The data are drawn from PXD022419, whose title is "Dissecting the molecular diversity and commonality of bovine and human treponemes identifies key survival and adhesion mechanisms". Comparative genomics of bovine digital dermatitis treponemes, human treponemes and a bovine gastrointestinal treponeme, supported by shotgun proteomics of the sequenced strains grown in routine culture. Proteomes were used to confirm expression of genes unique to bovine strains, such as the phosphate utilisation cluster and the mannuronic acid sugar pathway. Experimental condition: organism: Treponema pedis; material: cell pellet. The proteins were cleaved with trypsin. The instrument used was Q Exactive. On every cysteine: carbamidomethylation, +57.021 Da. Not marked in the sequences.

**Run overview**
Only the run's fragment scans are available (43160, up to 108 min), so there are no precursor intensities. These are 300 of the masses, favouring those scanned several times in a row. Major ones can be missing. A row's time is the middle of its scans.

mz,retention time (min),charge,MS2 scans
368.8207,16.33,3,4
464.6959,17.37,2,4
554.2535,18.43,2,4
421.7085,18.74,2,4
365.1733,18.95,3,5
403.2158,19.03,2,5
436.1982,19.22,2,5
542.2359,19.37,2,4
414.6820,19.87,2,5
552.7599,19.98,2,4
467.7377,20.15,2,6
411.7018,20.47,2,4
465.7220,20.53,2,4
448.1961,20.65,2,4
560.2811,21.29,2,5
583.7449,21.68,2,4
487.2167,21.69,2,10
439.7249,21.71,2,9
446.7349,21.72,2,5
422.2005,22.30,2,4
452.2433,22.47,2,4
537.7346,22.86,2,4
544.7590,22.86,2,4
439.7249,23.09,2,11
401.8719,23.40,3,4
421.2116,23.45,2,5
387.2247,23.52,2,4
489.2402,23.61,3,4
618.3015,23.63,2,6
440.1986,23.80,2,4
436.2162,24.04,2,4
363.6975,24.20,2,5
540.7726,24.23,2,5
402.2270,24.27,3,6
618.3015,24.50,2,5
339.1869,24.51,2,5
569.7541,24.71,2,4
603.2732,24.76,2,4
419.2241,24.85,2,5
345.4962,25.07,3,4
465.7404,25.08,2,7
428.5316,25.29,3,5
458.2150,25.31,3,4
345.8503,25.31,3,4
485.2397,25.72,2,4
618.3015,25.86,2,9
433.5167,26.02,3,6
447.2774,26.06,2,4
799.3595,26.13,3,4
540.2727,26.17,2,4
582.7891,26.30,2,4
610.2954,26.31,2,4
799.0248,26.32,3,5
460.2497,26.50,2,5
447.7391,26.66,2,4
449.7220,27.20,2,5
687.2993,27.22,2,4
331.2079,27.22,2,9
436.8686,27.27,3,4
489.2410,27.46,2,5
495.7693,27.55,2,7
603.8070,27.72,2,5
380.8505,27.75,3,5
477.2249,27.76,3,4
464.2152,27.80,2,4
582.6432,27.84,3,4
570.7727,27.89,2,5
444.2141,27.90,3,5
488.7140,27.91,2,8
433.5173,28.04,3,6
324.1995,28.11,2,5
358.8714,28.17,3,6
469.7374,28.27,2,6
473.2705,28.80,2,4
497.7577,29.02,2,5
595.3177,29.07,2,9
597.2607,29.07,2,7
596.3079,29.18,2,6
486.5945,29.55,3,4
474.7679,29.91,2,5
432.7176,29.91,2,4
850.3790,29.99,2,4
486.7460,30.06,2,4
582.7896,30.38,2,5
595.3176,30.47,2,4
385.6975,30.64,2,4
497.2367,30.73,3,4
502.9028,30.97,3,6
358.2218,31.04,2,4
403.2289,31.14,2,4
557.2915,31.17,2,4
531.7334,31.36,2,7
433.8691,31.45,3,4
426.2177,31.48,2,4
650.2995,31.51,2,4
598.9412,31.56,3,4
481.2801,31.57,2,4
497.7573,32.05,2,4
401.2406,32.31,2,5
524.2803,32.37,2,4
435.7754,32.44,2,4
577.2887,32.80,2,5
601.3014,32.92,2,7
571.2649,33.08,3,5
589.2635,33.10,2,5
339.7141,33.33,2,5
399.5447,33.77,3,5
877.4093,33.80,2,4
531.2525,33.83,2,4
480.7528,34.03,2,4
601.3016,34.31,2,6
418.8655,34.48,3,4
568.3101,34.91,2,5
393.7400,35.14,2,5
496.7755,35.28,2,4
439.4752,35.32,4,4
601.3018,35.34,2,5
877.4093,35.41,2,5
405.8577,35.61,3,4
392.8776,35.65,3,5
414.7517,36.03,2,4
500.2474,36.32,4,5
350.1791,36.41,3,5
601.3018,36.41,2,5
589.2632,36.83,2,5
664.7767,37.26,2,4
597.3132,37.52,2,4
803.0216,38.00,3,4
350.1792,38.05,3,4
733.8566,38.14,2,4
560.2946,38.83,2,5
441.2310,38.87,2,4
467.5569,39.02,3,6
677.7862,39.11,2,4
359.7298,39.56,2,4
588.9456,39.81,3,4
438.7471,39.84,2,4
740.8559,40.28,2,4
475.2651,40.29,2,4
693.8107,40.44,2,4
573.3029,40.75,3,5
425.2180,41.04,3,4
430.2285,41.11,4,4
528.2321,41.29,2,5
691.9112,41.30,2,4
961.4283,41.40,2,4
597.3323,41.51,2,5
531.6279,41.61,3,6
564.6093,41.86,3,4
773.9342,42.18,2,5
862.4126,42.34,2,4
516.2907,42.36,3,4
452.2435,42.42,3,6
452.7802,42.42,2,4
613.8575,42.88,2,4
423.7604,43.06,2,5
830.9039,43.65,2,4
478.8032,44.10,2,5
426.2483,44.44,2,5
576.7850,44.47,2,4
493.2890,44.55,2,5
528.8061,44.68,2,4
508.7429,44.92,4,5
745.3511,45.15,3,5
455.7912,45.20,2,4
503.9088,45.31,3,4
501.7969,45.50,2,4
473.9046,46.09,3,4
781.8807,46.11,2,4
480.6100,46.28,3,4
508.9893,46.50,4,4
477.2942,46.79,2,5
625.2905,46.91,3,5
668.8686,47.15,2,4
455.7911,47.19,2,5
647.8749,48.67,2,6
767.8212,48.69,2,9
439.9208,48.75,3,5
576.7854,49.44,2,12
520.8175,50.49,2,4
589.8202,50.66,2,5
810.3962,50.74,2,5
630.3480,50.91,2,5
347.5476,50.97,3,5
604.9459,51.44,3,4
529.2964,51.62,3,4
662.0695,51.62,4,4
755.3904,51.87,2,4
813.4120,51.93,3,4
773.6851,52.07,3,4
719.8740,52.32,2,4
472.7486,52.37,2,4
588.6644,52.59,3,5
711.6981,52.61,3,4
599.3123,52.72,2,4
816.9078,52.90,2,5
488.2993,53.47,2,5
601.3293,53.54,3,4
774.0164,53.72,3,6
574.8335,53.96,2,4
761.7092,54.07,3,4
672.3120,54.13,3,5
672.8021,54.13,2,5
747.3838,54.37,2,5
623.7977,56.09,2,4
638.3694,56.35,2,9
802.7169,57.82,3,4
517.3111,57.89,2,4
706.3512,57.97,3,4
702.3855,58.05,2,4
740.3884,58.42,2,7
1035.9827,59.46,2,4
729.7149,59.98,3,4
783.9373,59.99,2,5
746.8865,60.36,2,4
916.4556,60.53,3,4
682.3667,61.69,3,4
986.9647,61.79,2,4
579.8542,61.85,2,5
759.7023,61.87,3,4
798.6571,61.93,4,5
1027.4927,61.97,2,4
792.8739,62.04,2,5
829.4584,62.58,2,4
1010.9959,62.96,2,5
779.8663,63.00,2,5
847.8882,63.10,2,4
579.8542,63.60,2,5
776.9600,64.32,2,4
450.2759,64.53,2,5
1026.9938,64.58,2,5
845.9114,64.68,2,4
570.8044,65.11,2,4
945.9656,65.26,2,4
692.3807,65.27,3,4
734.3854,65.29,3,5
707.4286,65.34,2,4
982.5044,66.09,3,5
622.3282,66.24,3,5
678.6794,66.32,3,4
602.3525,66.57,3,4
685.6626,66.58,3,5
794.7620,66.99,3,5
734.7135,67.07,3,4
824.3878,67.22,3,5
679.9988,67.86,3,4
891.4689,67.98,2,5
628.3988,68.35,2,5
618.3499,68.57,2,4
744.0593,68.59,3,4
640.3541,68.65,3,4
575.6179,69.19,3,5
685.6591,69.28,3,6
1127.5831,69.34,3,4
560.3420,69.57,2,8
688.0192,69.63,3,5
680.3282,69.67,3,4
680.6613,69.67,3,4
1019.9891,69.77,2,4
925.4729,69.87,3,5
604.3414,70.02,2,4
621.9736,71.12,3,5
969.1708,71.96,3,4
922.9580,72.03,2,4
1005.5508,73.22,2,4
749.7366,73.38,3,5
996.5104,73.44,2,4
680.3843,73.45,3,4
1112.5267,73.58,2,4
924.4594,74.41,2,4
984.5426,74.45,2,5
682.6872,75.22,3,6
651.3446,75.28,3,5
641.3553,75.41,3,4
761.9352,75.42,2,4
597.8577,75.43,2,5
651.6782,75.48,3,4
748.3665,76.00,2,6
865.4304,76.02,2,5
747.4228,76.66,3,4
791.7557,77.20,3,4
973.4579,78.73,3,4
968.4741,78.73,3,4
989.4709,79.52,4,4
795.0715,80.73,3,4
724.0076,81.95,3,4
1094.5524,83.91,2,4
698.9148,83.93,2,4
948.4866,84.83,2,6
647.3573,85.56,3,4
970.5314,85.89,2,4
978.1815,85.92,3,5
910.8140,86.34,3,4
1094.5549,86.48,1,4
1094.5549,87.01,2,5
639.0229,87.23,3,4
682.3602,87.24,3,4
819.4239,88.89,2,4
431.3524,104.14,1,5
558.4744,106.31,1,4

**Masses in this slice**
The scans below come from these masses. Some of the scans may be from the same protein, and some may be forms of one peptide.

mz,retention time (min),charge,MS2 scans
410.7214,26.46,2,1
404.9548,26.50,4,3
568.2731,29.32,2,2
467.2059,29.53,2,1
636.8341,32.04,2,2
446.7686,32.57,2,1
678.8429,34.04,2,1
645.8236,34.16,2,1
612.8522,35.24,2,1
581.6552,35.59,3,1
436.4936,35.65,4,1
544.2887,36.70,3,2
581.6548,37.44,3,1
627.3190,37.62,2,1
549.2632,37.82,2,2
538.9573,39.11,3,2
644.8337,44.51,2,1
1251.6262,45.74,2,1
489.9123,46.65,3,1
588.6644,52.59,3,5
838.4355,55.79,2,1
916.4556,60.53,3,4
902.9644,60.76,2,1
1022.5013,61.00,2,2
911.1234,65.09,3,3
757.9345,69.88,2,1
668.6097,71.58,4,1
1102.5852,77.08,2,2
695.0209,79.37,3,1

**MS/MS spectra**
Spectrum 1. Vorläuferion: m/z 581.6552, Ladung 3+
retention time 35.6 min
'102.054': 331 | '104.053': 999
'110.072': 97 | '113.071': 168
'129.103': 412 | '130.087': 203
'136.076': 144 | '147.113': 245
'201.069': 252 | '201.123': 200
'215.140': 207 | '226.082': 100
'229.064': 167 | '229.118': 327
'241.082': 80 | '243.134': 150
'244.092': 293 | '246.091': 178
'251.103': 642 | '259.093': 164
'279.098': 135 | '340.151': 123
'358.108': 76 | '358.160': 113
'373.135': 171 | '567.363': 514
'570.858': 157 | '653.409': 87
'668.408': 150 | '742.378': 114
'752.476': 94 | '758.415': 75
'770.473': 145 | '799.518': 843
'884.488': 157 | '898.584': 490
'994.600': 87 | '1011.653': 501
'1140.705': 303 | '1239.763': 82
Annotation: 104.053 M immonium, 799.518 y_7, 1011.653 y_9, 898.584 y_8, 129.103 y_1-H2O, 102.054 E immonium, 229.118 internal-EV, 1140.705 y_10, 244.092 internal-NE, 147.113 y_1, 215.140 internal-EI-CO, 130.087 y_1-NH3, 201.123 internal-EV-CO, 246.091 b_2, 373.135 internal-NEE, 229.064 b_2-NH3, 259.093 internal-EE, 570.858 y_10(2+), 243.134 internal-EI, 340.151 internal-EEV-H2O, 358.160 internal-EEV, 226.082 internal-NE-H2O, 1239.763 y_11, 241.082 internal-EE-H2O, 358.108 b_3-NH3
Rank 1: MNEEVEIVGIRPTKK
Est. probability: 99%
Protein: a variant or close relative of Elongation factor Tu (tufA, A0A0B7GXP9, Treponema phagedenis)

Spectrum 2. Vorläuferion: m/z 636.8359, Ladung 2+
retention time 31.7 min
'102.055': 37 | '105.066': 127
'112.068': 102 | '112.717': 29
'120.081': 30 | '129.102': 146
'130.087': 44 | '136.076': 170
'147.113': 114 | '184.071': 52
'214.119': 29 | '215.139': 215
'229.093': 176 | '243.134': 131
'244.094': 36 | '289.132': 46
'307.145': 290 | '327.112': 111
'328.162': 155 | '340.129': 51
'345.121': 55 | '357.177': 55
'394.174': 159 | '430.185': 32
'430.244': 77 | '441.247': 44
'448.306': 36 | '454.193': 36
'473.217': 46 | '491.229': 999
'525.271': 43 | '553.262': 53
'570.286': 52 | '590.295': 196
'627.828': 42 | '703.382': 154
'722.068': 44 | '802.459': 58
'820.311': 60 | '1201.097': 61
Annotation: 491.229 y_4, 307.145 y_2, 215.139 a_2, 590.295 y_5, 229.093 internal-NN, 394.174 y_3, 328.162 internal-NNV, 703.382 y_6, 129.102 y_1-H2O, 243.134 b_2, 147.113 y_1, 327.112 internal-PSC-H2O, 802.459 y_7, 357.177 b_3, 345.121 internal-PSC, 553.262 b_5-NH3, 570.286 b_5, 289.132 y_2-H2O, 473.217 y_4-H2O, 441.247 internal-NNVI, 130.087 y_1-NH3, 627.828 p-H2O(2+), 102.055 E immonium, 454.193 b_4-NH3, 244.094 internal-EN, 214.119 internal-NV
Rank 1: IENNVIVPSCK
Est. probability: 99%
Protein: Type IV pilus assembly PilZ (TPE_1488, S6A009, Treponema pedis)

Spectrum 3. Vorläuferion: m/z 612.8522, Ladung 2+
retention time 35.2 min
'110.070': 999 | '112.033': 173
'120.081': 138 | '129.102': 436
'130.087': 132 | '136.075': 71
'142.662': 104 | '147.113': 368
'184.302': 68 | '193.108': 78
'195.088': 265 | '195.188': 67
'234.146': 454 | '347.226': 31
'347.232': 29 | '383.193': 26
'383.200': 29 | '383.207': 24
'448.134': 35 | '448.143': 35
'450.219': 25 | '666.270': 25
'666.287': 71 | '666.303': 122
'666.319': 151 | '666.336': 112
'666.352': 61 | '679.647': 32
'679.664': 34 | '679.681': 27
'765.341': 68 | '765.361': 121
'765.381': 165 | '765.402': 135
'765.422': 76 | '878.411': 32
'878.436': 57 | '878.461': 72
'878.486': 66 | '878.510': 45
Annotation: 110.070 H immonium, 234.146 y_2, 129.102 y_1-H2O, 147.113 y_1, 195.088 b_2, 765.381 b_7, 666.319 b_6, 130.087 y_1-NH3, 878.461 b_8, 347.226 y_3, 383.200 b_7(2+)
Rank 1: HGQETLVLISK
Est. probability: 99%
Protein: Threonine synthase (TPE_0760, S6A352, Treponema pedis)

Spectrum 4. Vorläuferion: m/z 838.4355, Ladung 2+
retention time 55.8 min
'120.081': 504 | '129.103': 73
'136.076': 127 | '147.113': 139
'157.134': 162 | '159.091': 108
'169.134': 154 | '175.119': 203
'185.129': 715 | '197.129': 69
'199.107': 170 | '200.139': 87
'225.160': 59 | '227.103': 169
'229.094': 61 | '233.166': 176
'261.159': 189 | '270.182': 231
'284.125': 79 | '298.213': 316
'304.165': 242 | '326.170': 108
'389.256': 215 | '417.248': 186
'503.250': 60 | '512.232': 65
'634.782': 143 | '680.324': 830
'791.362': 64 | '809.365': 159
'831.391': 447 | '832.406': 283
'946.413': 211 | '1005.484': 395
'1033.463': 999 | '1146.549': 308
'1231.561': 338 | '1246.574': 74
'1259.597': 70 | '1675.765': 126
Annotation: 680.324 y_6, 185.129 b_2, 120.081 F immonium, 1005.484 y_9, 1231.561 y_11, 298.213 b_3, 261.159 internal-IF, 233.166 internal-IF-CO, 199.107 internal-PE-CO, 227.103 internal-PE, 157.134 a_2, 809.365 y_7, 169.134 internal-PV-CO, 147.113 y_1, 136.076 Y immonium, 326.170 internal-EPV, 284.125 internal-PAD, 129.103 y_1-H2O, 197.129 internal-PV, 512.232 y_4, 791.362 y_7-H2O, 503.250 y_9(2+)
Rank 1: ALIFPEPVEPADYSK
Est. probability: 99%
Protein: Threonine synthase (TPE_0760, S6A352, Treponema pedis)

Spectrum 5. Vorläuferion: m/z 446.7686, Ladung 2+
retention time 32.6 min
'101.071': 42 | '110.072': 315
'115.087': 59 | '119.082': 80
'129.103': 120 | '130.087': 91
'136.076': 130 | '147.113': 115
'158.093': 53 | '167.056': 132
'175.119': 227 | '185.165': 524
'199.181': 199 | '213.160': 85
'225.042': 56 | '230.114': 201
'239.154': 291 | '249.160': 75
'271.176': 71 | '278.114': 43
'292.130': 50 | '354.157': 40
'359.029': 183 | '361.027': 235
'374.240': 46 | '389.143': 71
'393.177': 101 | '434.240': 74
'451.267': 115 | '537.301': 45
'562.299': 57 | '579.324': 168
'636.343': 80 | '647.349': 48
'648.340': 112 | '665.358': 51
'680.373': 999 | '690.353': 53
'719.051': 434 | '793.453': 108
Annotation: 680.373 y_5, 185.165 a_2, 175.119 y_1, 230.114 internal-TQ, 579.324 y_4, 136.076 Y immonium, 451.267 y_3, 793.453 y_6, 393.177 internal-TQY, 213.160 b_2, 434.240 y_3-NH3, 271.176 y_2-NH3, 562.299 y_4-NH3, 158.093 y_1-NH3, 292.130 internal-QY, 101.071 Q immonium
Rank 1: VITQYIR
Est. probability: 99%
Protein: Type IV pilus assembly PilZ (TPE_1488, S6A009, Treponema pedis)

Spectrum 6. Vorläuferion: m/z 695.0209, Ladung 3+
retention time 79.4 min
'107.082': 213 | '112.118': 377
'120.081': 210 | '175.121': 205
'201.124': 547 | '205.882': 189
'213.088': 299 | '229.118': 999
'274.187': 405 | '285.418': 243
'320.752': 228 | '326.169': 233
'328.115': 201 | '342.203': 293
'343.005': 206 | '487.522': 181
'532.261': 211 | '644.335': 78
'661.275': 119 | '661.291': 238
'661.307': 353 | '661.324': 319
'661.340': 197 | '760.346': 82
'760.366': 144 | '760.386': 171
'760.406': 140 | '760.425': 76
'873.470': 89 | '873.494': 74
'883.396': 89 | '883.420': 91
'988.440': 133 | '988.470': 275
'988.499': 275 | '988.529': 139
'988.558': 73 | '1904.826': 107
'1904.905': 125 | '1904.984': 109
Annotation: 229.118 b_2, 201.124 a_2, 274.187 y_2, 661.307 y_5, 342.203 b_3, 988.499 y_8, 326.169 internal-PDL, 175.121 y_1, 328.115 internal-DDP, 760.386 y_6, 883.396 b_8, 873.470 y_7
Rank 1: IDLVDDPDLVDLVEEEVR
Est. probability: 99%
Protein: a variant or close relative of Elongation factor Tu (tufA, A0A0B7GXP9, Treponema phagedenis)

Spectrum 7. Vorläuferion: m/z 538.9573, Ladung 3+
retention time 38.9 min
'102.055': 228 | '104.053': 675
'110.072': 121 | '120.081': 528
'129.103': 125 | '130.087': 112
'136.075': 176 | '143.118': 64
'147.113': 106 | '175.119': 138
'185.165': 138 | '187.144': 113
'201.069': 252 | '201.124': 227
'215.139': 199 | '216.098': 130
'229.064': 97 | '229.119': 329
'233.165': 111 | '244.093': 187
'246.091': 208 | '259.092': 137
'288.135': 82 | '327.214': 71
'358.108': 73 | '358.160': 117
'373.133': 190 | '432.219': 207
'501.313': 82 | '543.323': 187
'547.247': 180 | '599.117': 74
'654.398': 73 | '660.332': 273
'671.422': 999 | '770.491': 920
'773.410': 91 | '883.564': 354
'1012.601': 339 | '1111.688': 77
Relative to scan 1, the neutral mass is about 128.09 Da lighter. Recurring here: that scan's b_2 and y_1. Moved by the same mass: that scan's y_7 to 671.422 (y_6 here), y_8 to 770.491 (y_7 here), y_9 to 883.564 (y_8 here), y_10 to 1012.601 (y_9 here), y_11 to 1111.688 (y_10 here).
Annotation: 671.422 y_6, 770.491 y_7, 104.053 M immonium, 883.564 y_8, 1012.601 y_9, 229.119 internal-EV, 102.055 E immonium, 201.124 internal-EV-CO, 246.091 b_2, 373.133 internal-NEE, 244.093 internal-NE, 259.092 internal-EE, 216.098 internal-NE-CO, 129.103 y_1-H2O, 358.160 internal-EEV, 130.087 y_1-NH3, 147.113 y_1, 229.064 b_2-NH3, 501.313 y_4, 1111.688 y_10, 654.398 y_6-NH3, 358.108 b_3-NH3, 327.214 y_6-H2O(2+)
Rank 1: MNEEVEIVGIRPTK
Est. probability: 99%
Protein: a variant or close relative of Elongation factor Tu (tufA, A0A0B7GXP9, Treponema phagedenis)

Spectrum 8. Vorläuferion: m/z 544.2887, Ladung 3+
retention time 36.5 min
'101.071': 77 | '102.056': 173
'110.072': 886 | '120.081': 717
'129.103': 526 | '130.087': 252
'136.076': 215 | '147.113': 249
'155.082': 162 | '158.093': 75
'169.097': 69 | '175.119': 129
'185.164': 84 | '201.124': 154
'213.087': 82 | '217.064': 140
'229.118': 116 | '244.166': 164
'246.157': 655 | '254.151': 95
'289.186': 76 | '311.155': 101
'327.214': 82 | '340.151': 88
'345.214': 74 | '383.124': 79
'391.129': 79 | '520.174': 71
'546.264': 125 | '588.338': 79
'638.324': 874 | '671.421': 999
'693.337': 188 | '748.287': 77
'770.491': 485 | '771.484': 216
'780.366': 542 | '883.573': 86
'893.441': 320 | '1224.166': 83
Relative to scan 7, the neutral mass is about 15.99 Da heavier. The peaks in common include scan 7's y_1, y_6, y_7 and y_8.
Annotation: 671.421 y_6, 129.103 y_1-H2O, 770.491 y_7, 130.087 y_1-NH3, 147.113 y_1, 102.056 E immonium, 883.573 y_8, 327.214 internal-GIR, 391.129 b_3, 748.287 b_6, 345.214 y_3, 520.174 b_4
Rank 1: M[Oxidation]NEEVEIVGIRPTK
Est. probability: 99%
Protein: a variant or close relative of Elongation factor Tu (tufA, A0A0B7GXP9, Treponema phagedenis)

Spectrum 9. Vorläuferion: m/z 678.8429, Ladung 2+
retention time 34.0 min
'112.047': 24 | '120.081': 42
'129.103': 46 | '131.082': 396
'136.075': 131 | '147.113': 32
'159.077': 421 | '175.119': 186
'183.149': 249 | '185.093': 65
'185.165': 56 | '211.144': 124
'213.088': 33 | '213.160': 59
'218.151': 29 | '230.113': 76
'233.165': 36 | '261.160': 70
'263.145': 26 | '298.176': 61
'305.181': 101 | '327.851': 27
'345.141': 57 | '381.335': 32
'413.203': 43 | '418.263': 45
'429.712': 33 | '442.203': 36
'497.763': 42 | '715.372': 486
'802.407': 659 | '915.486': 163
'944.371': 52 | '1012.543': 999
Annotation: 1012.543 y_9, 802.407 y_7, 715.372 y_6, 159.077 b_2, 131.082 a_2, 183.149 internal-PI-CO, 175.119 y_1, 915.486 y_8, 211.144 internal-PI, 230.113 b_3, 185.093 internal-SP, 298.176 internal-PIS, 345.141 b_4, 413.203 internal-DPIS, 213.088 internal-DP
Rank 1: SAADPISPSNIER
Est. probability: 99%
Protein: Threonine synthase (TPE_0760, S6A352, Treponema pedis)

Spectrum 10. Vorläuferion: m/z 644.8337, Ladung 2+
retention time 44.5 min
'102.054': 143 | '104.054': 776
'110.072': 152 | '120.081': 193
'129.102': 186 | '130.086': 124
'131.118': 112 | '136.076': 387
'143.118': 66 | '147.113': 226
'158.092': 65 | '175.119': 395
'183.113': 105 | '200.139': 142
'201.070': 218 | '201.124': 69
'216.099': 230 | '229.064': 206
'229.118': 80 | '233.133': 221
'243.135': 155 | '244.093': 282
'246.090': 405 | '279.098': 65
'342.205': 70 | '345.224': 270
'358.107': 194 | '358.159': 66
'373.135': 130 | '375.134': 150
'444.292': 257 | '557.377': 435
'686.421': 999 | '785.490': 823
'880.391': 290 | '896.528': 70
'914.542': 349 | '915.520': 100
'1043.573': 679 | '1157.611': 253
Against scan 7, this peptide measures about 326.20 Da lighter. Recurring here: that scan's b_2. Shifted by that mass: that scan's y_4 to 175.119 (y_1 here), y_6 to 345.224 (y_3 here), y_7 to 444.292 (y_4 here), y_8 to 557.377 (y_5 here), y_10 to 785.490 (y_7 here).
Annotation: 686.421 y_6, 785.490 y_7, 104.054 M immonium, 1043.573 y_9, 557.377 y_5, 246.090 b_2, 175.119 y_1, 914.542 y_8, 244.093 internal-NE, 345.224 y_3, 444.292 y_4, 1157.611 y_10, 216.099 internal-NE-CO, 229.064 b_2-NH3, 358.107 b_3-NH3, 243.135 internal-EI, 375.134 b_3, 102.054 E immonium, 373.135 internal-NEE, 229.118 internal-EV, 896.528 y_8-H2O, 342.205 internal-VEI, 201.124 internal-EV-CO, 358.159 internal-EEV, 158.092 y_1-NH3
Rank 1: MNEEVEIVGIR
Est. probability: 99%
Protein: a variant or close relative of Elongation factor Tu (tufA, A0A0B7GXP9, Treponema phagedenis)

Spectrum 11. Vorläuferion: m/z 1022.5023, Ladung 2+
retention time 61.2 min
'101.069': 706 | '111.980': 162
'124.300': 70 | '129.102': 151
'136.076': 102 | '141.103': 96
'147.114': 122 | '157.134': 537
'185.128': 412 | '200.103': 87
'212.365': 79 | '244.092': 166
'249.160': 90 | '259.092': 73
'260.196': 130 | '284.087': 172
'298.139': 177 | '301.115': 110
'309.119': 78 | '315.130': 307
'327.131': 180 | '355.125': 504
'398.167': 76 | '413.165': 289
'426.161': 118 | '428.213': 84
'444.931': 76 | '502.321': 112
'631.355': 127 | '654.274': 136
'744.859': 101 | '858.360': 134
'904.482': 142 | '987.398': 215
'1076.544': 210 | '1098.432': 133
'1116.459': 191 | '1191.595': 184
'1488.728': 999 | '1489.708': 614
Annotation: 1488.728 y_13, 157.134 a_2, 185.128 b_2, 413.165 internal-PAED, 1191.595 y_10, 298.139 internal-PAE, 244.092 internal-DGA, 129.102 y_1-H2O, 904.482 y_7, 260.196 y_2, 631.355 y_5, 147.114 y_1, 502.321 y_4, 301.115 internal-QDG, 744.859 y_13(2+), 428.213 b_4
Rank 1: ALQDGAPAEDTACIEELLK
Est. probability: 99%
Protein: a variant or close relative of Elongation factor Tu (tufA, A0A0B7GXP9, Treponema phagedenis)

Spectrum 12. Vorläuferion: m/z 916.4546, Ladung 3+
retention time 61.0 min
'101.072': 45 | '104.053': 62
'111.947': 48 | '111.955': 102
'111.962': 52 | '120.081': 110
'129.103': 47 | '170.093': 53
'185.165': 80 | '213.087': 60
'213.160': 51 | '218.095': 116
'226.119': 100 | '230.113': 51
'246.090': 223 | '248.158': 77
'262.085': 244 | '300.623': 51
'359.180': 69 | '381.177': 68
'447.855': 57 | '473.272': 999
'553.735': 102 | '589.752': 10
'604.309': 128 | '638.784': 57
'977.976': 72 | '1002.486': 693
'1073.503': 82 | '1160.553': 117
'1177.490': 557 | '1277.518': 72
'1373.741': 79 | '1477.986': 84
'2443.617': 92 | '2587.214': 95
Annotation: 473.272 y_4, 1002.486 y_9, 1177.490 b_12, 246.090 b_2, 604.309 y_5, 1160.553 y_11, 218.095 a_2, 226.119 internal-PQ, 185.165 internal-VL-CO, 248.158 y_2, 104.053 M immonium, 213.087 internal-PD, 213.160 internal-VL, 230.113 internal-QT, 129.103 y_1-H2O, 101.072 Q immonium
Rank 1: NMITGAAQM[Oxidation]DGAVLVVSAPDSVMPQTK
Est. probability: 70%
Could also be: NM[Oxidation]ITGAAQMDGAVLVVSAPDSVMPQTK (confidence 20%)
Positional isomers that this scan does not fully resolve.
Protein: a variant or close relative of Elongation factor Tu (tufA, A0A0B7GXP9, Treponema phagedenis)

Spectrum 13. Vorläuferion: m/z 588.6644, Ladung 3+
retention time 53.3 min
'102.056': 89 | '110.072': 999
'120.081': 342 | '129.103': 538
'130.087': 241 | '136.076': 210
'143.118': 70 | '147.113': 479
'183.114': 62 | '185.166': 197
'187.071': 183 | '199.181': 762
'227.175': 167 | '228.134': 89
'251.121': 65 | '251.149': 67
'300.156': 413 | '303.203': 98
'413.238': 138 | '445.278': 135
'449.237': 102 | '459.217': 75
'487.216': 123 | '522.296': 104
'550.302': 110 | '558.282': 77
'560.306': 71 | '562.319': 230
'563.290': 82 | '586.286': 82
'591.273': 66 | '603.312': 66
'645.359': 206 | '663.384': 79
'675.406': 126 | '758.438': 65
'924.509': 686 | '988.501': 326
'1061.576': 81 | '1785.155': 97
Annotation: 110.072 H immonium, 199.181 a_2, 924.509 y_9-CH4SO, 129.103 y_1-H2O, 147.113 y_1, 300.156 internal-LGE, 988.501 y_9, 130.087 y_1-NH3, 187.071 internal-GE, 227.175 b_2, 413.238 b_4, 445.278 y_4, 102.056 E immonium, 563.290 y_10(2+), 1061.576 y_10-CH4SO, 560.306 y_5, 251.149 internal-IH
Rank 1: ILGELIHPIAM[Oxidation]DQGLK
Est. probability: 90%
Protein: a variant or close relative of Elongation factor Tu (tufA, A0A0B7GXP9, Treponema phagedenis)

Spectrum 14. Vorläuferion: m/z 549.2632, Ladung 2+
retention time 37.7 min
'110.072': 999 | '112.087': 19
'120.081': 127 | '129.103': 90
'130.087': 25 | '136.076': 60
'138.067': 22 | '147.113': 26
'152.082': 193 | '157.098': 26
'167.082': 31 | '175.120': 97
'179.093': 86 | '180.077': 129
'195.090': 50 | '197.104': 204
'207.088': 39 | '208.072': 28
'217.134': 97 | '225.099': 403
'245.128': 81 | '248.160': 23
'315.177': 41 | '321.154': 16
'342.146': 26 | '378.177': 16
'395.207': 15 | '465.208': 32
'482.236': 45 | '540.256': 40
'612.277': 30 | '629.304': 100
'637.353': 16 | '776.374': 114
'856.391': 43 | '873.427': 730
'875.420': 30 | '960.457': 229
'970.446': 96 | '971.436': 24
Annotation: 110.072 H immonium, 873.427 y_7, 225.099 b_2, 960.457 y_8, 197.104 a_2, 120.081 F immonium, 776.374 y_6, 629.304 y_5, 175.120 y_1, 217.134 internal-PF-CO, 245.128 internal-PF, 136.076 Y immonium, 482.236 y_4, 540.256 p-H2O(2+), 207.088 b_2-H2O, 465.208 y_4-NH3, 612.277 y_5-NH3, 112.087 R-NH3 immonium, 378.177 y_3-NH3, 321.154 y_2-NH3, 395.207 y_3
Rank 1: HSPFFSGYR
Est. probability: 99%
Protein: a variant or close relative of Elongation factor Tu (tufA, A0A0B7GXP9, Treponema phagedenis)

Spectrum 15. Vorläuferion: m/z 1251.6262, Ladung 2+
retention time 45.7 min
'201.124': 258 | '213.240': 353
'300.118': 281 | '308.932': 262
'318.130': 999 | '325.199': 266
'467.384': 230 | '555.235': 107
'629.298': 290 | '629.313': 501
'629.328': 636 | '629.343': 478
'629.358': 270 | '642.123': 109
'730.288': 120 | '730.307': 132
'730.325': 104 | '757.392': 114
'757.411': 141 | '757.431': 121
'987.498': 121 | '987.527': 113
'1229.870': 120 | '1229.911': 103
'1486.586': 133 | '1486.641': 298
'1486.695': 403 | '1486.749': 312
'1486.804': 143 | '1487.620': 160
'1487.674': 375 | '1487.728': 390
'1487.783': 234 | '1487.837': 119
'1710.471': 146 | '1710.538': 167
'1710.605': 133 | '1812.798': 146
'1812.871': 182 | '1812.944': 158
Annotation: 318.130 b_3, 629.328 y_6, 1486.695 y_14, 300.118 b_3-H2O, 1812.944 y_17, 757.411 y_7, 987.527 y_9
Rank 1: TTDITGTVNLPEGTDMVKPGDNVK
Est. probability: 90%
Protein: a variant or close relative of Elongation factor Tu (tufA, A0A0B7GXP9, Treponema phagedenis)

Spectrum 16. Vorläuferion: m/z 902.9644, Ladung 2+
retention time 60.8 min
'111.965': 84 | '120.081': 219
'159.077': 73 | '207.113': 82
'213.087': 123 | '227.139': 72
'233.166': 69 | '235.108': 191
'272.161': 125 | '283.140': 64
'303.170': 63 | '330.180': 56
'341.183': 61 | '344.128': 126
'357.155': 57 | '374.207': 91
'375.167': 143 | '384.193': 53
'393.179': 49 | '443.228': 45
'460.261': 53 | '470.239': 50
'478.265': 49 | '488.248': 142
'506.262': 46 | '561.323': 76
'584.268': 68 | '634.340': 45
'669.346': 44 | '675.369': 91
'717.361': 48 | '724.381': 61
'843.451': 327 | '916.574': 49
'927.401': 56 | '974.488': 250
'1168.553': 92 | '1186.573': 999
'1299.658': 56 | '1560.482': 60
Annotation: 1186.573 y_11, 843.451 y_8, 974.488 y_9, 120.081 F immonium, 235.108 internal-SF, 488.248 b_5-H2O, 344.128 internal-PDM, 272.161 b_3, 213.087 internal-PD, 1168.553 y_11-H2O, 675.369 y_6, 207.113 internal-SF-CO, 561.323 y_5, 159.077 b_2, 584.268 internal-PANTAE, 283.140 internal-PAN, 341.183 b_4-H2O, 1299.658 y_12, 478.265 a_5, 506.262 b_5
Rank 1: TGLSFLPDMPANTAELK
Est. probability: 99%
Protein: Type IV pilus assembly PilZ (TPE_1488, S6A009, Treponema pedis)

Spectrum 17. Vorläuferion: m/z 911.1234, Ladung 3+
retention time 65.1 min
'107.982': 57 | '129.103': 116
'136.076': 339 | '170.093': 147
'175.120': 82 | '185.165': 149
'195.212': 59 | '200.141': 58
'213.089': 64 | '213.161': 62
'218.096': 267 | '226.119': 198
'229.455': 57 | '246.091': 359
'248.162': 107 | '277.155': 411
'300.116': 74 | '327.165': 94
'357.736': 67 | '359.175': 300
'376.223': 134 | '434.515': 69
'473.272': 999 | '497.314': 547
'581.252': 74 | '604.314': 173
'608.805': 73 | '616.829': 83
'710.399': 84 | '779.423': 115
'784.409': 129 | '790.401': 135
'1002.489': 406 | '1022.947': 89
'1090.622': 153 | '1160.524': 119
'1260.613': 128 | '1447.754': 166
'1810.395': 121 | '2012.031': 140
Annotation: 473.272 y_4, 1002.489 y_9, 246.091 b_2, 359.175 b_3, 218.096 a_2, 226.119 internal-PQ, 604.314 y_5, 185.165 internal-VL-CO, 376.223 y_3, 129.103 y_1-H2O, 248.162 y_2, 327.165 internal-PQT, 213.089 internal-PD, 213.161 internal-VL
Rank 1: NMITGAAQMDGAVLVVSAPDSVMPQTK
Est. probability: 90%
Protein: a variant or close relative of Elongation factor Tu (tufA, A0A0B7GXP9, Treponema phagedenis)

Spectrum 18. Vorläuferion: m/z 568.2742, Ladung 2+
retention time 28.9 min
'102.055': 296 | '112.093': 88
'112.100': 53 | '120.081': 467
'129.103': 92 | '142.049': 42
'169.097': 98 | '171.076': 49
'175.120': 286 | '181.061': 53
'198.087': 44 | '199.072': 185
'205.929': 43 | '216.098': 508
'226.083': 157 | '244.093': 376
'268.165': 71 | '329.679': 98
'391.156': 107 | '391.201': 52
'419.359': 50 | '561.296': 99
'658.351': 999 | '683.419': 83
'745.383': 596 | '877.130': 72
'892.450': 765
Annotation: 658.351 y_6, 892.450 y_8, 745.383 y_7, 216.098 a_2, 120.081 F immonium, 244.093 b_2, 102.055 E immonium, 175.120 y_1, 226.083 b_2-H2O, 561.296 y_5, 329.679 y_6(2+), 169.097 internal-PA, 268.165 internal-PAV
Rank 1: NEFSPAVSER
Est. probability: 99%
Protein: Threonine synthase (TPE_0760, S6A352, Treponema pedis)

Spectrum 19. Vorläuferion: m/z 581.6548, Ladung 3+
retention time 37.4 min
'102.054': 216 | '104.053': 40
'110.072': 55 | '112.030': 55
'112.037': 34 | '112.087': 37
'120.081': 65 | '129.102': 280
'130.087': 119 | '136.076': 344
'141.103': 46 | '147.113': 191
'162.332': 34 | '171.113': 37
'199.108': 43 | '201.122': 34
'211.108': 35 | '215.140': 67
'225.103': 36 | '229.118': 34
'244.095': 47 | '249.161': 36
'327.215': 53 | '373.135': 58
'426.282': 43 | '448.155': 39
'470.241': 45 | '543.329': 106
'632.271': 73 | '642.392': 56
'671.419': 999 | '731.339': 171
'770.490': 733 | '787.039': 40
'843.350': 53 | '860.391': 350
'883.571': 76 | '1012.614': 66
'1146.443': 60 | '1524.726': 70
Compared with scan 7, this peptide measures about 128.09 Da heavier. Recurring here: that scan's y_1, y_6, y_7, y_8 and y_9.
Annotation: 671.419 y_6, 770.490 y_7, 860.391 b_7, 129.102 y_1-H2O, 102.054 E immonium, 147.113 y_1, 731.339 b_6, 130.087 y_1-NH3, 883.571 y_8, 632.271 b_5, 1012.614 y_9, 373.135 internal-NEE, 327.215 internal-GIR, 843.350 b_7-NH3, 244.095 internal-NE, 199.108 internal-PT, 426.282 internal-VGIR, 104.053 M immonium, 171.113 internal-GI, 112.087 R-NH3 immonium, 211.108 internal-EV-H2O, 201.122 internal-EV-CO, 229.118 internal-EV
Rank 1: KMNEEVEIVGIRPTK
Est. probability: 90%
Protein: a variant or close relative of Elongation factor Tu (tufA, A0A0B7GXP9, Treponema phagedenis)

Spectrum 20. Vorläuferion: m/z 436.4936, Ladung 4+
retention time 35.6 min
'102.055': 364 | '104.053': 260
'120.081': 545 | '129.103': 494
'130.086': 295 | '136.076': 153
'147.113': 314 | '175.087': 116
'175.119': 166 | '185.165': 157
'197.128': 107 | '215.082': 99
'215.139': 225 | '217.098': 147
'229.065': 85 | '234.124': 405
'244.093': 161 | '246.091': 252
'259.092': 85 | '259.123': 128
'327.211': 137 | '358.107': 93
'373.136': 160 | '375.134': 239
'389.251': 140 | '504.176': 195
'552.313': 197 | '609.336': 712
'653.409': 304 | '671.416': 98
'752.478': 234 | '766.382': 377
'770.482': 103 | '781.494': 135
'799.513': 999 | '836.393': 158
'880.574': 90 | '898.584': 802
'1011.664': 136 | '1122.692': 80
Same neutral mass as scan 1, in a different charge state and at about the same time. The peaks in common include that scan's b_2, y_1, y_7, y_8 and y_9.
Annotation: 799.513 y_7, 898.584 y_8, 129.103 y_1-H2O, 102.055 E immonium, 147.113 y_1, 130.086 y_1-NH3, 104.053 M immonium, 246.091 b_2, 375.134 b_3, 504.176 b_4, 373.136 internal-NEE, 1011.664 y_9, 358.107 b_3-NH3, 880.574 y_8-H2O, 229.065 b_2-NH3, 1122.692 y_10-H2O
Rank 1: MNEEVEIVGIRPTKK
Est. probability: 99%
Protein: a variant or close relative of Elongation factor Tu (tufA, A0A0B7GXP9, Treponema phagedenis)

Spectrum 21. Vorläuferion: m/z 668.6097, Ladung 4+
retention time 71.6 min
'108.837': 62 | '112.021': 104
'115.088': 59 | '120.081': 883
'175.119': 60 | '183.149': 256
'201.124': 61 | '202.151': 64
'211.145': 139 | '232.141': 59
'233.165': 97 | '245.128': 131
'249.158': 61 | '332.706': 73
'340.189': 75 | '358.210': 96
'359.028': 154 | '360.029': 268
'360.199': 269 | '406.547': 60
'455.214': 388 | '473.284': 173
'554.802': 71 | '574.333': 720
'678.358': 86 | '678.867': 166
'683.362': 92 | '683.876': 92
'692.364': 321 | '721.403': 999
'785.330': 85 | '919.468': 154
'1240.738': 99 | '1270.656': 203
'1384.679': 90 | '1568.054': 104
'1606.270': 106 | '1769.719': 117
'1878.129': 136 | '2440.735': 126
Annotation: 721.403 y_6, 120.081 F immonium, 574.333 y_5, 455.214 internal-PIED, 692.364 b_12(2+), 360.199 y_3, 183.149 internal-LP-CO, 1270.656 b_11, 473.284 y_4, 919.468 b_16(2+), 211.145 internal-LP, 245.128 internal-PF, 358.210 internal-PFL, 683.362 b_12-H2O(2+), 785.330 b_7, 340.189 internal-PIE, 175.119 y_1, 232.141 y_2
Rank 1: DPVRDSDKPFLLPIEDIFTIQGR
Est. probability: 90%
Protein: a variant or close relative of Elongation factor Tu (tufA, A0A0B7GXP9, Treponema phagedenis)

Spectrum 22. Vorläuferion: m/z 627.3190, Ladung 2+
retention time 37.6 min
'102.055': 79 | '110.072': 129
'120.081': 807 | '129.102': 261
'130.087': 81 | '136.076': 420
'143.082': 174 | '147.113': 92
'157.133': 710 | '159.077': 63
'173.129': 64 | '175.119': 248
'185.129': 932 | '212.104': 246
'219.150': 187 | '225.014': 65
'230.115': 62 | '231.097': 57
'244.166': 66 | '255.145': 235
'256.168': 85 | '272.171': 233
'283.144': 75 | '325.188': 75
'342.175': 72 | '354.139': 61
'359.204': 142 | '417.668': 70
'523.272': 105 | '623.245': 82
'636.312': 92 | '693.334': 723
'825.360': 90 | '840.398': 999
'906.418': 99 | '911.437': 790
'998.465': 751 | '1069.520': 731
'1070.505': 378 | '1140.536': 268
Annotation: 840.398 y_7, 185.129 b_2, 120.081 F immonium, 911.437 y_8, 998.465 y_9, 1069.520 y_10, 693.334 y_6, 157.133 a_2, 136.076 Y immonium, 1140.536 y_11, 175.119 y_1, 212.104 internal-AAS-H2O, 255.145 y_2-NH3, 272.171 y_2, 143.082 internal-AA, 359.204 y_3, 636.312 y_5, 256.168 b_3, 325.188 b_4-H2O, 342.175 y_3-NH3, 159.077 internal-AS, 230.115 internal-AAS
Rank 1: IAASAFGNYSPR
Est. probability: 99%
Protein: Threonine synthase (TPE_0760, S6A352, Treponema pedis)

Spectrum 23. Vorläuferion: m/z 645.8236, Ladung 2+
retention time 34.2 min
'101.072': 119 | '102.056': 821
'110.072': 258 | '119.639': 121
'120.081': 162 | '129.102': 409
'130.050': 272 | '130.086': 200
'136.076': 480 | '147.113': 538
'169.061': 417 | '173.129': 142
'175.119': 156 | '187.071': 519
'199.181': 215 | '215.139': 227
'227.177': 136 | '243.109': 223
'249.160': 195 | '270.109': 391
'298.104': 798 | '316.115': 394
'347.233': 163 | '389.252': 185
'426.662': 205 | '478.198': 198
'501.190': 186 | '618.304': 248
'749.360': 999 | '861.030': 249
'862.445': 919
Annotation: 749.360 y_6, 862.445 y_7, 102.056 a_1, 298.104 b_3-H2O, 147.113 y_1, 187.071 b_2, 169.061 b_2-H2O, 129.102 y_1-H2O, 316.115 b_3, 243.109 internal-NQ, 199.181 internal-IL-CO, 130.086 y_1-NH3, 347.233 y_3, 227.177 internal-IL, 101.072 Q immonium
Rank 1: EGEILNQCSLK
Est. probability: 99%
Protein: Type IV pilus assembly PilZ (TPE_1488, S6A009, Treponema pedis)

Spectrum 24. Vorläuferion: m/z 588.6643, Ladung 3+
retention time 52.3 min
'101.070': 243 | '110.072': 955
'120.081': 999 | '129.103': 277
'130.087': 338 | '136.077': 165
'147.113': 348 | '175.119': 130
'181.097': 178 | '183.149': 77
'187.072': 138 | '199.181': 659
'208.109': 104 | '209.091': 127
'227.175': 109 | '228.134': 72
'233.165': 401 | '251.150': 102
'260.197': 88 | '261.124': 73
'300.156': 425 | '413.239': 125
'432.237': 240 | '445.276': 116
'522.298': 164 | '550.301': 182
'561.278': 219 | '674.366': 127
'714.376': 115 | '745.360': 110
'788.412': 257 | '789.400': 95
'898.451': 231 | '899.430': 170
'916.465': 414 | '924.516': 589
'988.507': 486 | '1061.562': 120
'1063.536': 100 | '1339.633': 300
The same precursor as scan 13. The peaks in common include that scan's b_2, b_4, y_1, y_4 and y_9.
Annotation: 110.072 H immonium, 199.181 a_2, 924.516 y_9-CH4SO, 988.507 y_9, 300.156 internal-LGE, 147.113 y_1, 130.087 y_1-NH3, 129.103 y_1-H2O, 101.070 Q immonium, 413.239 b_4, 445.276 y_4, 714.376 y_7-CH4SO, 227.175 b_2, 260.197 y_2
Rank 1: ILGELIHPIAM[Oxidation]DQGLK
Est. probability: 90%
Protein: a variant or close relative of Elongation factor Tu (tufA, A0A0B7GXP9, Treponema phagedenis)
Likely interfering peptide: LFQNLEAWR (2+, m/z 588.81): 175.119 y_1, 432.237 y_3, 561.278 y_4, 674.366 y_5, 916.465 y_7, 1063.536 y_8

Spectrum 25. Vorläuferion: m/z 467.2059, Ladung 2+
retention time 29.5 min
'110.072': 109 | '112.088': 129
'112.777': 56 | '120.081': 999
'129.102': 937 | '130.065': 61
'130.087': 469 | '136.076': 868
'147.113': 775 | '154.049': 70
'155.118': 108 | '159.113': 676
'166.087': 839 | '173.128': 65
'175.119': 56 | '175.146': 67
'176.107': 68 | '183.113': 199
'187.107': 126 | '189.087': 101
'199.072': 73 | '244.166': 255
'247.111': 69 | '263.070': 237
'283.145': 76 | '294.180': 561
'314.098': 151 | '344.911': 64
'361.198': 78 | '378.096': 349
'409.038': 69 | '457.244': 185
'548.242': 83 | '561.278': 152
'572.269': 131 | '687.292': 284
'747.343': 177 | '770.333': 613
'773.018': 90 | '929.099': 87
Annotation: 120.081 F immonium, 129.102 y_1-H2O, 136.076 Y immonium, 147.113 y_1, 770.333 y_6-CH4SO, 294.180 y_2, 130.087 y_1-NH3, 378.096 internal-M[Oxidation]DD, 687.292 y_5, 263.070 internal-M[Oxidation]D, 183.113 b_2-CH4SO, 457.244 y_3, 572.269 y_4, 247.111 b_2
Rank 1: VM[Oxidation]DDYFK
Est. probability: 99%
Protein: a variant or close relative of Elongation factor Tu (tufA, A0A0B7GXP9, Treponema phagedenis)

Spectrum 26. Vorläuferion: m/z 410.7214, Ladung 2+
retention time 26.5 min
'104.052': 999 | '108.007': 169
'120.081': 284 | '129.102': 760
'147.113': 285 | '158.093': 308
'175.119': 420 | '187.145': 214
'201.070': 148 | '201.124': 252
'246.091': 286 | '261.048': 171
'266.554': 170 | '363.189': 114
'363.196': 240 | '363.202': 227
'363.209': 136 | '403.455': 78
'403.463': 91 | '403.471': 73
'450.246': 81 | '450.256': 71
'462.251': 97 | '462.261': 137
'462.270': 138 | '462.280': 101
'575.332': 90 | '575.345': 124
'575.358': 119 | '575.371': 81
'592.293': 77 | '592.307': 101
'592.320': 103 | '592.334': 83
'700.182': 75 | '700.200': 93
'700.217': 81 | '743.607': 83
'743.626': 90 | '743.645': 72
Annotation: 104.052 M immonium, 175.119 y_1, 158.093 y_1-NH3, 246.091 b_2, 363.196 y_3, 462.270 y_4, 575.345 y_5
Rank 1: MNLVSTR
Est. probability: 70%
Protein: Threonine synthase (TPE_0760, S6A352, Treponema pedis), if the peptide is right

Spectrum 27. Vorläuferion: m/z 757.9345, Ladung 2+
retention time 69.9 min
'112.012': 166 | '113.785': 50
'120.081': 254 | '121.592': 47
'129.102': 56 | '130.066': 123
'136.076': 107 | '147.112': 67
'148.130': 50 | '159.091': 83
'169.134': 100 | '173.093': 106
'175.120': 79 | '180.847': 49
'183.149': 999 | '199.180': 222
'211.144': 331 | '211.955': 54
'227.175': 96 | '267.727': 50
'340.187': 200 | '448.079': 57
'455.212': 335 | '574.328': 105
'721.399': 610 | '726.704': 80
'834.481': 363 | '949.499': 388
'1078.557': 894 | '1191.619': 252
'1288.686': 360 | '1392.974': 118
Compared with scan 21, the neutral mass is about 1156.56 Da lighter. The peaks in common include that scan's y_1, y_5 and y_6.
Annotation: 183.149 internal-LP-CO, 1078.557 y_9, 721.399 y_6, 949.499 y_8, 834.481 y_7, 1288.686 y_11, 455.212 internal-PIED, 211.144 internal-LP, 120.081 F immonium, 1191.619 y_10, 199.180 a_2, 340.187 internal-PIE, 574.328 y_5, 227.175 b_2, 175.120 y_1
Rank 1: LLPIEDIFTIQGR
Est. probability: 99%
Protein: a variant or close relative of Elongation factor Tu (tufA, A0A0B7GXP9, Treponema phagedenis)

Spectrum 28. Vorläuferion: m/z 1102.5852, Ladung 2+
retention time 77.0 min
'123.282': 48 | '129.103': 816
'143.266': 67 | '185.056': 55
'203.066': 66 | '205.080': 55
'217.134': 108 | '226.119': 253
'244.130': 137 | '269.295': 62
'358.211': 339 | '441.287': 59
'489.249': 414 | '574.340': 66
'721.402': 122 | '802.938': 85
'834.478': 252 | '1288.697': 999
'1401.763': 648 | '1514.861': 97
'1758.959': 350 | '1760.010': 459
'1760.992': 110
Compared with scan 27, the neutral mass is about 689.30 Da heavier. Recurring here: scan 27's y_5, y_6, y_7 and y_11.
Annotation: 1288.697 y_11, 1401.763 y_12, 1758.959 y_15, 358.211 internal-PFL, 834.478 y_7, 244.130 internal-DK, 721.402 y_6, 1514.861 y_13, 203.066 b_2, 574.340 y_5, 185.056 b_2-H2O
Rank 1: DSDKPFLLPIEDIFTIQGR
Est. probability: 90%
Protein: a variant or close relative of Elongation factor Tu (tufA, A0A0B7GXP9, Treponema phagedenis)

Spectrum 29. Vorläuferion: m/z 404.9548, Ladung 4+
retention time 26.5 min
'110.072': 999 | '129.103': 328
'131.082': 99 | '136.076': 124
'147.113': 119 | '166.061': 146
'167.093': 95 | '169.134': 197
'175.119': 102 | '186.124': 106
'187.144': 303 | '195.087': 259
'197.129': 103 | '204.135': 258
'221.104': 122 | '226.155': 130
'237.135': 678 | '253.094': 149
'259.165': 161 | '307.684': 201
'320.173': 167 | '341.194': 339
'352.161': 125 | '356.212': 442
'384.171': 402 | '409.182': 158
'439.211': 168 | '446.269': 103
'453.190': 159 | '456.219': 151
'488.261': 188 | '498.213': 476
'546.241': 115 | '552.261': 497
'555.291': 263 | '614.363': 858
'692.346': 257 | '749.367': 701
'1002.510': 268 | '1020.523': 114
Annotation: 110.072 H immonium, 749.367 y_7, 237.135 b_2, 498.213 b_4, 384.171 b_3, 341.194 y_3, 129.103 y_1-H2O, 1002.510 y_10-H2O, 555.291 y_5, 195.087 internal-GH, 204.135 y_2, 692.346 y_6, 320.173 b_3-CH4SO, 409.182 internal-GHVD, 456.219 y_4, 253.094 internal-DH, 352.161 internal-HVD, 147.113 y_1, 1020.523 y_10, 186.124 y_2-H2O, 167.093 internal-GH-CO
Rank 1: VHM[Oxidation]NVGTIGHVDHGK
Est. probability: 99%
Protein: Elongation factor Tu (tufA, A0A0B7GXP9, Treponema phagedenis)

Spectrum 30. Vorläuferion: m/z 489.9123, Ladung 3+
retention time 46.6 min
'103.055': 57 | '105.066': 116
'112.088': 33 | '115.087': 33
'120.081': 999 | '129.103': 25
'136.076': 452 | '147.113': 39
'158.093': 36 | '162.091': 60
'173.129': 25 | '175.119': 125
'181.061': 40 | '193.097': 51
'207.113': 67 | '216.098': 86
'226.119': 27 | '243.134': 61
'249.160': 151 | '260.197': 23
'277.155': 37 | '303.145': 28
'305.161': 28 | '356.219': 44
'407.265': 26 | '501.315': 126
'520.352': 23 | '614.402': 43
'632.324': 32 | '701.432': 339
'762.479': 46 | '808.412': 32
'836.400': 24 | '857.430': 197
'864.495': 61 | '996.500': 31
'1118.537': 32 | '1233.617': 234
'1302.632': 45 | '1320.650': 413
Annotation: 120.081 F immonium, 136.076 Y immonium, 1320.650 y_10, 1233.617 y_9, 857.430 y_6, 175.119 y_1, 207.113 a_2, 1302.632 y_10-H2O, 158.093 y_1-NH3, 112.088 R-NH3 immonium, 808.412 a_7, 632.324 y_4, 996.500 y_7-NH3, 305.161 y_2-NH3, 226.119 internal-PQ, 836.400 b_7
Rank 1: FSGYRPQFYFR
Est. probability: 98%
Protein: a variant or close relative of Elongation factor Tu (tufA, A0A0B7GXP9, Treponema phagedenis)

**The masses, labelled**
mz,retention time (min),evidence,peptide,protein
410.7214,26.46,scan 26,MNLVSTR (uncertain),"Threonine synthase (S6A352), if the peptide is right"
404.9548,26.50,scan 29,VHM[Oxidation]NVGTIGHVDHGK,tufA
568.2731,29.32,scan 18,NEFSPAVSER,Threonine synthase (S6A352)
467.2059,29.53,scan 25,VM[Oxidation]DDYFK,a variant or close relative of tufA
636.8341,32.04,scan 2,IENNVIVPSCK,Type IV pilus assembly PilZ (S6A009)
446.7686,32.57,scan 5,VITQYIR,Type IV pilus assembly PilZ (S6A009)
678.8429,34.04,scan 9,SAADPISPSNIER,Threonine synthase (S6A352)
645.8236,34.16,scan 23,EGEILNQCSLK,Type IV pilus assembly PilZ (S6A009)
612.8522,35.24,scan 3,HGQETLVLISK,Threonine synthase (S6A352)
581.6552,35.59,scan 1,MNEEVEIVGIRPTKK,a variant or close relative of tufA
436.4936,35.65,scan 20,MNEEVEIVGIRPTKK,a variant or close relative of tufA
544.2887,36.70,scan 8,M[Oxidation]NEEVEIVGIRPTK,a variant or close relative of tufA
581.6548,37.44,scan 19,KMNEEVEIVGIRPTK,a variant or close relative of tufA
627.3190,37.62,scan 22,IAASAFGNYSPR,Threonine synthase (S6A352)
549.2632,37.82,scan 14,HSPFFSGYR,a variant or close relative of tufA
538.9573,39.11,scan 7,MNEEVEIVGIRPTK,a variant or close relative of tufA
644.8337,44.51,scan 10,MNEEVEIVGIR,a variant or close relative of tufA
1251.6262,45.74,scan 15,TTDITGTVNLPEGTDMVKPGDNVK,a variant or close relative of tufA
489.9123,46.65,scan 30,FSGYRPQFYFR,a variant or close relative of tufA
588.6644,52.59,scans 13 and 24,ILGELIHPIAM[Oxidation]DQGLK,a variant or close relative of tufA
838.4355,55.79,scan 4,ALIFPEPVEPADYSK,Threonine synthase (S6A352)
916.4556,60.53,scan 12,NMITGAAQM[Oxidation]DGAVLVVSAPDSVMPQTK (site uncertain),a variant or close relative of tufA
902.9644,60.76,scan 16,TGLSFLPDMPANTAELK,Type IV pilus assembly PilZ (S6A009)
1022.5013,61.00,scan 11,ALQDGAPAEDTACIEELLK,a variant or close relative of tufA
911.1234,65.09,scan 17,NMITGAAQMDGAVLVVSAPDSVMPQTK,a variant or close relative of tufA
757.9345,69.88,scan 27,LLPIEDIFTIQGR,a variant or close relative of tufA
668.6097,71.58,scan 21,DPVRDSDKPFLLPIEDIFTIQGR,a variant or close relative of tufA
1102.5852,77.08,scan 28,DSDKPFLLPIEDIFTIQGR,a variant or close relative of tufA
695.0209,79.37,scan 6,IDLVDDPDLVDLVEEEVR,a variant or close relative of tufA

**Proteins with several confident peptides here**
- Scans 1, 6, 7, 8, 10, 11, 12, 13, 14, 15, 17, 19, 20, 21, 24, 25, 27, 28, 29 and 30: 16 peptides of Elongation factor Tu (tufA, A0A0B7GXP9, Treponema phagedenis) or of its close relatives.
- Scans 2, 5, 16 and 23: 4 peptides of Type IV pilus assembly PilZ (TPE_1488, S6A009, Treponema pedis). These scans cover residues 58-64 and 160-198 of its 228 residues.
- Scans 3, 4, 9, 18 and 22: 5 peptides of Threonine synthase (TPE_0760, S6A352, Treponema pedis). These scans cover residues 65-86, 301-313, 327-341 and 374-384 of its 437 residues. Scan 26 may belong here too.